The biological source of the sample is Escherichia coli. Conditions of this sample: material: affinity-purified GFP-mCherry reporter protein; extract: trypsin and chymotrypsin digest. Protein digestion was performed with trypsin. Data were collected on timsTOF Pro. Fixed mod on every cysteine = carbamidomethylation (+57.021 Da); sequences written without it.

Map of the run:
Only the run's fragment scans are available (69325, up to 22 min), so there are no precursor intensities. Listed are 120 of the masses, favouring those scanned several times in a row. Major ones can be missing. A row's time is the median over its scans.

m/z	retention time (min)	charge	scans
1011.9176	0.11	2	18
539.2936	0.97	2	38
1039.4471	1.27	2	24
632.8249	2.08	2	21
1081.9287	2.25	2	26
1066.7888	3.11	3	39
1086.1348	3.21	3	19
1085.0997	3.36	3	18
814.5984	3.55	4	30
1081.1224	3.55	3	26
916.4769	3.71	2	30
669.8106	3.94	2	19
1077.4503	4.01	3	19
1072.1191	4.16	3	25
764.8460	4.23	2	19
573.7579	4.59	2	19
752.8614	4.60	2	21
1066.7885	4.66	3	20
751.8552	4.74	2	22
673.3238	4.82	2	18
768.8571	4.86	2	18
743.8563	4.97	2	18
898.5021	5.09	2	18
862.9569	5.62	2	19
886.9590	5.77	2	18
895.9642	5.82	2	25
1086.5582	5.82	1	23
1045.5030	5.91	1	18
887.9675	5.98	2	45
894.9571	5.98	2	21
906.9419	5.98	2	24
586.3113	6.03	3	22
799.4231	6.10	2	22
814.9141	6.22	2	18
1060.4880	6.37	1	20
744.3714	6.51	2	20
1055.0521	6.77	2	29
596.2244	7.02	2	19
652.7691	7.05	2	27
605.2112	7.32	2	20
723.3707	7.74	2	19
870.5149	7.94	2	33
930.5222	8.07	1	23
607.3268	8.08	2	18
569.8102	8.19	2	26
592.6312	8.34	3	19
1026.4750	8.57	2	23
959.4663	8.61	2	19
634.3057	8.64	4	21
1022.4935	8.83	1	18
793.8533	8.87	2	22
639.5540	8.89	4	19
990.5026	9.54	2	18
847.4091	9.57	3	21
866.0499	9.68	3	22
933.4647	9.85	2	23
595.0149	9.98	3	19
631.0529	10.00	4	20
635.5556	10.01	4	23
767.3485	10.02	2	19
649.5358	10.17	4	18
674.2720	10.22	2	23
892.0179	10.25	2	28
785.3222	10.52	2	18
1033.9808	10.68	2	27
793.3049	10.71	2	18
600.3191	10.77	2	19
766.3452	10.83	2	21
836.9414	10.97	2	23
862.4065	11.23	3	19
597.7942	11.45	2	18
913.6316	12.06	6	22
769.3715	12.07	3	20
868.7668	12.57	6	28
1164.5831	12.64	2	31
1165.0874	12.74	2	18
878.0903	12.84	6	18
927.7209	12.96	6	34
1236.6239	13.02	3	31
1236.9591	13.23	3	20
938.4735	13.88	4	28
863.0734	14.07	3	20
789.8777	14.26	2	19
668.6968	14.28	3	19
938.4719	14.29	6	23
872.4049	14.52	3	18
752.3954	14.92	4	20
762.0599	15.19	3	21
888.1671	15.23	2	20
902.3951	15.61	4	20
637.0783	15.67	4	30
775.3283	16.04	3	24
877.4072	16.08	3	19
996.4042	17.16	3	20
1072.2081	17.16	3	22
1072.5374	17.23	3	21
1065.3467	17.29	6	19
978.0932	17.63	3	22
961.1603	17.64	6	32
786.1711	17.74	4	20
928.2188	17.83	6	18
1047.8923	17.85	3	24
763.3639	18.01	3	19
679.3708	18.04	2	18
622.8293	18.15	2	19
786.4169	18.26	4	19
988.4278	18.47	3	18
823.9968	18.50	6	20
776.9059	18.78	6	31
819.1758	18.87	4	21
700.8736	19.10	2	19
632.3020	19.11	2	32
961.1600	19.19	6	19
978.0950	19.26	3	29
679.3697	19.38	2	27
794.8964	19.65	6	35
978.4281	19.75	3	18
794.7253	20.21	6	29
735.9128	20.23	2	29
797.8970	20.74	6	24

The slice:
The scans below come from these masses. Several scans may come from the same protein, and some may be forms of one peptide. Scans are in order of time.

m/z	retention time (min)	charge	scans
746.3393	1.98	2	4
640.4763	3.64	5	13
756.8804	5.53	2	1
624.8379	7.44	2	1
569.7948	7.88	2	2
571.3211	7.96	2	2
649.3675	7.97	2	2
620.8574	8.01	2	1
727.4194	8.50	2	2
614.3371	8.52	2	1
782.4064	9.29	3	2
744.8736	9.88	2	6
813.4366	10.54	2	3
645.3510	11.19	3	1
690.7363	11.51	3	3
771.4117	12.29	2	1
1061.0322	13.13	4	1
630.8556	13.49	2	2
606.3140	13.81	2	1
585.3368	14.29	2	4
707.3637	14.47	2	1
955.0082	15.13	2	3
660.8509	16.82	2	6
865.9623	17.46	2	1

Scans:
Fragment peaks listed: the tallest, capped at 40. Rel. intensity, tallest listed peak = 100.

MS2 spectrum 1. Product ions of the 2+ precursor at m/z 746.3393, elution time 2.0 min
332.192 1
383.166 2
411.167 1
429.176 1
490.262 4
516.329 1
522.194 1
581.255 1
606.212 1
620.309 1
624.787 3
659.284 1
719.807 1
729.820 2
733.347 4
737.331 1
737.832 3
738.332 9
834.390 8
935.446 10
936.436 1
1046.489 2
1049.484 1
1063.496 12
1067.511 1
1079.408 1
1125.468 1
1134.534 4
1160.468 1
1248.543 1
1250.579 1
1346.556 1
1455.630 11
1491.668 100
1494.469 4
Call: ENNAQTTNESAGQK 0.99
Protein: Osmotically-inducible protein Y (osmY, P0AFH8)
Peak annotations: 332.192: y(3); 411.167: b(4)-H2O; 429.176: b(4); 490.262: y(5); 624.787: y(12)²⁺; 733.347: y(7); 737.331: parent-H2O²⁺; 737.832: parent-NH3²⁺; 834.390: y(8); 935.446: y(9); 1046.489: y(10)-NH3; 1063.496: y(10); 1134.534: y(11); 1160.468: b(11); 1491.668: parent

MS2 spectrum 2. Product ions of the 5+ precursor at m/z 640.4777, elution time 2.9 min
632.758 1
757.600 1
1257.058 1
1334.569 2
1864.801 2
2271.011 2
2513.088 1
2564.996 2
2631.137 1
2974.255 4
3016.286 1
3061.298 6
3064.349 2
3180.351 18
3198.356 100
Call: none found

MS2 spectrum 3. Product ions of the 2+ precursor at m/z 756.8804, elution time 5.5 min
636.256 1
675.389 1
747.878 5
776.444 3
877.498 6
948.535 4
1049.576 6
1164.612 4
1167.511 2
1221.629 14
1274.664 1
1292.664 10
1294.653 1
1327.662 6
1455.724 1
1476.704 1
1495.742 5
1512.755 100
Call: GYAGDTATTSEIKAK 0.99
Protein: Osmotically-inducible protein Y (osmY, P0AFH8)
Peak annotations: 636.256: b(7); 747.878: parent-H2O²⁺; 776.444: y(7); 877.498: y(8); 948.535: y(9); 1049.576: y(10); 1164.612: y(11); 1167.511: b(12); 1221.629: y(12); 1274.664: y(13)-H2O; 1292.664: y(13); 1455.724: y(14); 1512.755: parent

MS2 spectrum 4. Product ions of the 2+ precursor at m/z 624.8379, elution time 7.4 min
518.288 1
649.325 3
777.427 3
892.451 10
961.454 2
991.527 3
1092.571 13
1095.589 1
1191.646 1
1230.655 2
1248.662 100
Call: GVTVDKMTELR 0.99
Protein: Large ribosomal subunit protein uL10 (rplJ, P0A7J5)
Peak annotations: 518.288: y(4); 649.325: y(5); 777.427: y(6); 892.451: y(7); 961.454: b(9); 991.527: y(8); 1092.571: y(9); 1191.646: y(10); 1248.662: parent

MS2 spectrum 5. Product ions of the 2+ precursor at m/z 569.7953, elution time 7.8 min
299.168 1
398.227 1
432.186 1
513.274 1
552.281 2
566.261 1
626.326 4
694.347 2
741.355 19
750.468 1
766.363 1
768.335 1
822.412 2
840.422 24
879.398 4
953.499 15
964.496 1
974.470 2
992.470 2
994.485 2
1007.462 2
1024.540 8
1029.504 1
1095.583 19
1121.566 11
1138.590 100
Call: (+43.01)-AALVDHDNIK 0.85
Protein: Osmotically-inducible protein Y (osmY, P0AFH8)
Peak annotations: 299.168: b(3); 513.274: b(5); 626.326: y(5); 741.355: y(6); 822.412: y(7)-H2O; 840.422: y(7); 879.398: b(8); 953.499: y(8); 974.470: b(9)-H2O; 992.470: b(9); 1024.540: y(9); 1138.590: parent

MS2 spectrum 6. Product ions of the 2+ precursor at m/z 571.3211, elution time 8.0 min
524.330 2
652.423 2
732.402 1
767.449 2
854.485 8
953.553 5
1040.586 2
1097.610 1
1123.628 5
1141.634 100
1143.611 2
Call: TSVSDKLHVR 0.99
Protein: Osmotically-inducible protein Y (osmY, P0AFH8)
Peak annotations: 524.330: y(4); 652.423: y(5); 767.449: y(6); 854.485: y(7); 953.553: y(8); 1040.586: y(9); 1141.634: parent

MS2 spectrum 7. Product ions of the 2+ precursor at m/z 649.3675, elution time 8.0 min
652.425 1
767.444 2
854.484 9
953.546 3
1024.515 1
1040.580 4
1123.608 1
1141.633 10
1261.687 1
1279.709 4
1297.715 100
Compared with scan 6, the neutral mass is about 156.09 Da heavier. Shared peaks include scan 6's y(5), y(6), y(7), y(8) and y(9).
Call: GVTSVSDKLHVR 0.99
Protein: Osmotically-inducible protein Y (osmY, P0AFH8)
Peak annotations: 652.425: y(5); 767.444: y(6); 854.484: y(7); 953.546: y(8); 1040.580: y(9); 1123.608: b(11); 1141.633: y(10); 1297.715: parent

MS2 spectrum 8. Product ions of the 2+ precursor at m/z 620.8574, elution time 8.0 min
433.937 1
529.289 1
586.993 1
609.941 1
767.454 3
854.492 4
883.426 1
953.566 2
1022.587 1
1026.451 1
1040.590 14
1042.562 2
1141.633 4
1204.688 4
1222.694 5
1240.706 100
Against scan 7, the neutral mass is about 57.02 Da lighter. Recurring here: scan 7's y(6), y(7), y(8), y(9) and y(10).
Call: VTSVSDKLHVR 0.99
Protein: Osmotically-inducible protein Y (osmY, P0AFH8)
Peak annotations: 767.454: y(6); 854.492: y(7); 953.566: y(8); 1022.587: y(9)-H2O; 1040.590: y(9); 1141.633: y(10); 1240.706: parent

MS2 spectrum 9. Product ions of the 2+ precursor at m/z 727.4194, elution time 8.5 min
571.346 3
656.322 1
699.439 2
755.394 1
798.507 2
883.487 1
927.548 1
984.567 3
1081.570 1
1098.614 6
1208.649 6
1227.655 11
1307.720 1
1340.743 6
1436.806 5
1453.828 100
Call: ILENGEVKPLDVK 0.99
Protein: Co-chaperonin GroES (groES, P0A6G1)
Peak annotations: 571.346: y(5); 656.322: b(6); 699.439: y(6); 755.394: b(7); 798.507: y(7); 883.487: b(8); 927.548: y(8); 984.567: y(9); 1098.614: y(10); 1208.649: b(11); 1227.655: y(11); 1307.720: b(12); 1340.743: y(12); 1453.828: parent

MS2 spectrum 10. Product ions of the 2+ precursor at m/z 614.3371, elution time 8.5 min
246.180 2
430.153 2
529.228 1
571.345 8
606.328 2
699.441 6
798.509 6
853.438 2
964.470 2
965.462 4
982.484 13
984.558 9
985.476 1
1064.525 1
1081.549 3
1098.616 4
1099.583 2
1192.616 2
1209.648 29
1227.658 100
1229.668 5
Against scan 9, the neutral mass is about 226.16 Da lighter. Recurring here: scan 9's y(5), y(6), y(7), y(9) and y(10). Shifted by that mass: that scan's b(6) to 430.153 (b(4) here), b(7) to 529.228 (b(5) here), b(11) to 982.484 (b(9) here), b(12) to 1081.549 (b(10) here).
Call: ENGEVKPLDVK 0.99
Protein: Co-chaperonin GroES (groES, P0A6G1)
Peak annotations: 246.180: y(2); 430.153: b(4); 529.228: b(5); 571.345: y(5); 699.441: y(6); 798.509: y(7); 964.470: b(9)-H2O; 965.462: b(9)-NH3; 982.484: b(9); 984.558: y(9); 1064.525: b(10)-NH3; 1081.549: b(10); 1098.616: y(10); 1227.658: parent

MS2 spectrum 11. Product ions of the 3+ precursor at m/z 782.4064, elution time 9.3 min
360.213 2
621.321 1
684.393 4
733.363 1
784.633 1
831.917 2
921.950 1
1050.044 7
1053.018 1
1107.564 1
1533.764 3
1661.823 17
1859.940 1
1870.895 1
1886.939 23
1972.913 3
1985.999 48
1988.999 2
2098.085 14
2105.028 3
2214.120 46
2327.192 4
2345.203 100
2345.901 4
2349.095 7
Call: LKVYAGNEHNHAAQQPQVLDI 0.90
Protein: Large ribosomal subunit protein uL13 (rplM, P0AA12)
Peak annotations: 360.213: y(3); 684.393: y(6); 1050.044: b(19)²⁺; 1107.564: b(20)²⁺; 1533.764: b(14); 1661.823: b(15); 1886.939: b(17); 1985.999: b(18); 2214.120: b(20); 2345.203: parent

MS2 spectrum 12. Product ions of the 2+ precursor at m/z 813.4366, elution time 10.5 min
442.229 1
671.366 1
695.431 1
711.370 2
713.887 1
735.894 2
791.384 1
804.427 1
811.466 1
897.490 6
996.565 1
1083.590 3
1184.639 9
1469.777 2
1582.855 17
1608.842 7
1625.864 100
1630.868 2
Call: GVEGVTSVSDK(+43.01)LHVR 0.35
Protein: Osmotically-inducible protein Y (osmY, P0AFH8), if the peptide is right
Peak annotations: 442.229: b(5); 695.431: y(5); 711.370: b(8)-H2O; 804.427: parent-H2O²⁺; 897.490: y(7); 996.565: y(8); 1083.590: y(9); 1184.639: y(10); 1469.777: y(13); 1625.864: parent

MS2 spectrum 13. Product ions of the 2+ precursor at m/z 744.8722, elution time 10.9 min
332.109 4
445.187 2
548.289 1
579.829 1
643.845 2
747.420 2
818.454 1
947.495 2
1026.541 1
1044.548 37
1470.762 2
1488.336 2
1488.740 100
Call: SDEIPEAAKEIMR 0.99
Protein: Met repressor (metJ, P0A8U8)
Peak annotations: 332.109: b(3); 445.187: b(4); 548.289: y(4); 643.845: y(11)²⁺; 747.420: y(6); 818.454: y(7); 947.495: y(8); 1026.541: y(9)-H2O; 1044.548: y(9); 1488.740: parent

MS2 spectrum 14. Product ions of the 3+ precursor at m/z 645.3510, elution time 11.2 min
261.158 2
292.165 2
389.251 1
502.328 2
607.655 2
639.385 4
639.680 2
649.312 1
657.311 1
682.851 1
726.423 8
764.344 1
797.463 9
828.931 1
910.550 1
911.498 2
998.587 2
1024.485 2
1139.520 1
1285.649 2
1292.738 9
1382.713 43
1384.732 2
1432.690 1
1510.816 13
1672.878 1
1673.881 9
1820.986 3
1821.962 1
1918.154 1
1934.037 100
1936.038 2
Call: LFYKPGACSLASHITLR 0.99
Protein: Glutathione S-transferase GstA (gstA, P0A9D3)
Peak annotations: 261.158: b(2); 292.165: YK internal; 389.251: y(3); 502.328: y(4); 607.655: y(16)³⁺; 639.385: y(5); 639.680: parent-NH3³⁺; 682.851: y(13)-H2O²⁺; 726.423: y(6); 797.463: y(7); 828.931: y(15)-NH3²⁺; 910.550: y(8); 1024.485: b(9); 1285.649: y(12); 1382.713: y(13); 1432.690: b(13); 1510.816: y(14); 1673.881: y(15)

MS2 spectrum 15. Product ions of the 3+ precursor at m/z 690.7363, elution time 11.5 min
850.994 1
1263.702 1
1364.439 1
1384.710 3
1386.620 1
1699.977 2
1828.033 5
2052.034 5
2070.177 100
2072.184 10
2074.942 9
Call: LEKWQTHLINPHIILSK 0.60
Protein: Ribosome-associated factor Y (yfiA, P0AD51), if the peptide is right
Peak annotations: 1263.702: b(10); 1699.977: y(14); 1828.033: y(15); 2070.177: parent

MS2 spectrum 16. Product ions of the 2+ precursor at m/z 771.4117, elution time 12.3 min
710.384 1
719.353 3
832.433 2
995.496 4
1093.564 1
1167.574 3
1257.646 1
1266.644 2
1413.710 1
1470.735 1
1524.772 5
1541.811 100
Call: KFVTAYLGDAGMLR 0.90
Protein: Ecotin (eco, P23827)
Peak annotations: 710.384: b(6); 719.353: y(7); 832.433: y(8); 995.496: y(9); 1167.574: y(11); 1266.644: y(12); 1413.710: y(13); 1541.811: parent

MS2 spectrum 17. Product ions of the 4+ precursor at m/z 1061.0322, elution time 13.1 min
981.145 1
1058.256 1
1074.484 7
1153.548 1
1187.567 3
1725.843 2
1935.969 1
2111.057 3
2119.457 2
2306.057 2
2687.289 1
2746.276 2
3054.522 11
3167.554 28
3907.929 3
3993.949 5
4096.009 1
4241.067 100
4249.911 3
Call: no confident match

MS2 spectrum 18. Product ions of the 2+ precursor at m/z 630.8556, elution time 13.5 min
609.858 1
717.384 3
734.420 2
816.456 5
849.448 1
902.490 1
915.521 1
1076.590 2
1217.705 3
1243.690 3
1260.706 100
Call: (+43.01)-VRLDYVIPSR 0.35
Protein: Large ribosomal subunit assembly factor BipA (bipA, P0A3B3), if the peptide is right
Peak annotations: 717.384: y(6)-NH3; 734.420: y(6); 849.448: y(7); 1260.706: parent

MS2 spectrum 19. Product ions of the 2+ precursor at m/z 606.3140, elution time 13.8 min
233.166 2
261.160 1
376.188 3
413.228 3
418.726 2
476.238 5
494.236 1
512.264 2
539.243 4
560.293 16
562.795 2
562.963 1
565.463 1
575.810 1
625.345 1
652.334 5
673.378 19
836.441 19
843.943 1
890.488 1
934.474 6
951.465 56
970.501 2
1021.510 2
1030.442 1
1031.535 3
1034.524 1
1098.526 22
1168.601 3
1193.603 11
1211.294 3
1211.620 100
Call: LFDYLFTHR 0.99
Protein: Exodeoxyribonuclease I (sbcB, P04995)
Peak annotations: 233.166: a(2); 261.160: b(2); 376.188: b(3); 413.228: y(3); 418.726: y(6)²⁺; 476.238: y(7)²⁺; 539.243: b(4); 560.293: y(4); 652.334: b(5); 673.378: y(5); 836.441: y(6); 951.465: y(7); 1098.526: y(8); 1211.620: parent

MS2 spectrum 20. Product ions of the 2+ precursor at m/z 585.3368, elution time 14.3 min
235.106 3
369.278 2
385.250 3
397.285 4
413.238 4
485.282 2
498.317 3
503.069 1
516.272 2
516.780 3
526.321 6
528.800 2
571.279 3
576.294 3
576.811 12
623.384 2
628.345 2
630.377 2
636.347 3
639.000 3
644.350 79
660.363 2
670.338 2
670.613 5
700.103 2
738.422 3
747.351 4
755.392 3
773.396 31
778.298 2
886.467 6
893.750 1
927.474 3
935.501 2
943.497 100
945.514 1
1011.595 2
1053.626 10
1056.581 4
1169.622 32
Call: LLGLEPPQFR 0.99
Protein: Protein YeeZ (yeeZ, P0AD13)
Peak annotations: 397.285: b(4); 413.238: LGLE internal; 526.321: b(5); 528.800: y(9)²⁺; 623.384: b(6); 644.350: y(5); 755.392: y(6)-H2O; 773.396: y(6); 886.467: y(7); 943.497: y(8); 1056.581: y(9)

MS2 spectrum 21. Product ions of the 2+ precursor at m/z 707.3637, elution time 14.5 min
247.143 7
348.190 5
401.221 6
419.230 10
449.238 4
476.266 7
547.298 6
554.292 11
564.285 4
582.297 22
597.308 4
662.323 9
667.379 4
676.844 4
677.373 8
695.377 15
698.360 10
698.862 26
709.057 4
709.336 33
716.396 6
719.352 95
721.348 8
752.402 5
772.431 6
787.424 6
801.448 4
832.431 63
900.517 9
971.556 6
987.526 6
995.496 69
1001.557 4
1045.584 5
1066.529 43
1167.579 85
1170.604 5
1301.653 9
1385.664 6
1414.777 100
Compared with scan 16, this peptide measures about 128.10 Da lighter. Recurring here: scan 16's y(7), y(8) and y(11). Moved by the same mass: scan 16's b(6) to 582.297 (b(5) here).
Call: FVTAYLGDAGMLR 0.99
Protein: Ecotin (eco, P23827)
Peak annotations: 247.143: b(2); 348.190: b(3); 401.221: b(4)-H2O; 419.230: b(4); 449.238: TAYL internal; 476.266: y(4); 547.298: y(5); 564.285: b(5)-H2O; 582.297: b(5); 662.323: y(6); 667.379: a(6); 677.373: b(6)-H2O; 695.377: b(6); 698.360: parent-H2O²⁺; 698.862: parent-NH3²⁺; 719.352: y(7); 752.402: b(7); 832.431: y(8); 995.496: b(10); 1066.529: y(10); 1167.579: y(11)

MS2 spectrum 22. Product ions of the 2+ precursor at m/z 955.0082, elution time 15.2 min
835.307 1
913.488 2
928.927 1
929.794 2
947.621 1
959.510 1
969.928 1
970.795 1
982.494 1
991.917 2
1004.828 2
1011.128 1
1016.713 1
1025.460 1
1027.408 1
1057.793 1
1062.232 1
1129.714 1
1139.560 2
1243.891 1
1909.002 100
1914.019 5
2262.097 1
Call: TTLVDKLLQQSGTFDSR 0.60
Protein: Large ribosomal subunit assembly factor BipA (bipA, P0A3B3), if the peptide is right
Peak annotations: 1025.460: y(9); 1909.002: parent

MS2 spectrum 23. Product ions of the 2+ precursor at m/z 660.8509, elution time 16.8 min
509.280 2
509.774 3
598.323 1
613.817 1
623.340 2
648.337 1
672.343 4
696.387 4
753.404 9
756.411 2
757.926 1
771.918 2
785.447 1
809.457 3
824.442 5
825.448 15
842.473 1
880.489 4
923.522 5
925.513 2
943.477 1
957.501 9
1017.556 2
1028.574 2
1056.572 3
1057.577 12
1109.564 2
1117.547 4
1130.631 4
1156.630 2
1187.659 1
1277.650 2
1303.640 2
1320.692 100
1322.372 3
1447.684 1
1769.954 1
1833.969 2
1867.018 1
Call: (-17.03)-QRLDSLLAHLGD 0.90
Protein: UPF0502 protein YceH (yceH, Q8X8M9)
Peak annotations: 509.280: b(9)²⁺; 809.457: b(7); 825.448: y(8); 880.489: b(8); 1017.556: b(9); 1130.631: b(10); 1187.659: b(11); 1320.692: parent

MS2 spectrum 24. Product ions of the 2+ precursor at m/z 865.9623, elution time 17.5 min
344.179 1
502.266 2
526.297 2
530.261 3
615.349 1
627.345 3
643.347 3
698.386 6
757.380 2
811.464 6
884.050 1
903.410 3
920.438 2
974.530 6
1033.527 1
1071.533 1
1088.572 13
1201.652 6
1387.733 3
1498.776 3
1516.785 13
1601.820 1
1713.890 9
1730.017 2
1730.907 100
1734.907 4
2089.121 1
Call: TIEWLNYIATELHK 0.99
Protein: Glutathione S-transferase GstA (gstA, P0A9D3)
Peak annotations: 344.179: b(3); 502.266: a(4); 526.297: y(4); 530.261: b(4); 615.349: a(5); 627.345: y(5); 643.347: b(5); 698.386: y(6); 757.380: b(6); 811.464: y(7); 903.410: b(7)-NH3; 920.438: b(7); 974.530: y(8); 1033.527: b(8); 1071.533: y(9)-NH3; 1088.572: y(9); 1201.652: y(10); 1387.733: y(11); 1498.776: y(12)-H2O; 1516.785: y(12); 1730.907: parent

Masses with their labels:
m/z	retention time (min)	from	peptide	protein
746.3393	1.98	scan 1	ENNAQTTNESAGQK	osmY
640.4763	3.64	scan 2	not assigned	-
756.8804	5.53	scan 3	GYAGDTATTSEIKAK	osmY
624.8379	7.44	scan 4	GVTVDKMTELR	rplJ
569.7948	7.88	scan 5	(+43.01)-AALVDHDNIK	osmY
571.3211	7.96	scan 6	TSVSDKLHVR	osmY
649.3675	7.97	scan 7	GVTSVSDKLHVR	osmY
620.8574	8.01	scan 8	VTSVSDKLHVR	osmY
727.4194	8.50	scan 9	ILENGEVKPLDVK	groES
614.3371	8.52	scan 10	ENGEVKPLDVK	groES
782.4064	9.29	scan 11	LKVYAGNEHNHAAQQPQVLDI	rplM
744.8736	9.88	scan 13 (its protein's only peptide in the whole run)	SDEIPEAAKEIMR	metJ (rests on one peptide)
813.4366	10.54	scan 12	GVEGVTSVSDK(+43.01)LHVR (only a guess)	osmY, if the peptide is right
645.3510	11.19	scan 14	LFYKPGACSLASHITLR	gstA
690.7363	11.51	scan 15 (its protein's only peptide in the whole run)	LEKWQTHLINPHIILSK (uncertain)	yfiA, if the peptide is right (rests on one peptide)
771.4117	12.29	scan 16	KFVTAYLGDAGMLR	eco
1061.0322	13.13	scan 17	not assigned	-
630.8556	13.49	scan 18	(+43.01)-VRLDYVIPSR (only a guess)	bipA, if the peptide is right
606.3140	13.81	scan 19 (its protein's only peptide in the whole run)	LFDYLFTHR	sbcB (rests on one peptide)
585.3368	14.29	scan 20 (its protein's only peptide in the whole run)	LLGLEPPQFR	yeeZ (rests on one peptide)
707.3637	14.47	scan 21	FVTAYLGDAGMLR	eco
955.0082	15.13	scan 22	TTLVDKLLQQSGTFDSR (uncertain)	bipA, if the peptide is right
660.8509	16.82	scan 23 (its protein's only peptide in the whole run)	(-17.03)-QRLDSLLAHLGD	yceH (rests on one peptide)
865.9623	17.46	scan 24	TIEWLNYIATELHK	gstA

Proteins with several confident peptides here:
- Scans 1, 3, 5, 6, 7 and 8: 6 peptides of Osmotically-inducible protein Y (osmY, P0AFH8). These scans cover residues 29-42, 65-74, 111-122 and 131-145 of its 201 residues. Scan 12 may belong here too.
- Scans 9 and 10: 2 peptides of Co-chaperonin GroES (groES, P0A6G1). These scans cover residues 48-60 of its 97 residues.
- Scans 14 and 24: 2 peptides of Glutathione S-transferase GstA (gstA, P0A9D3). These scans cover residues 3-19 and 94-107 of its 201 residues.
- Scans 16 and 21: 2 peptides of Ecotin (eco, P23827). These scans cover residues 115-128 of its 162 residues.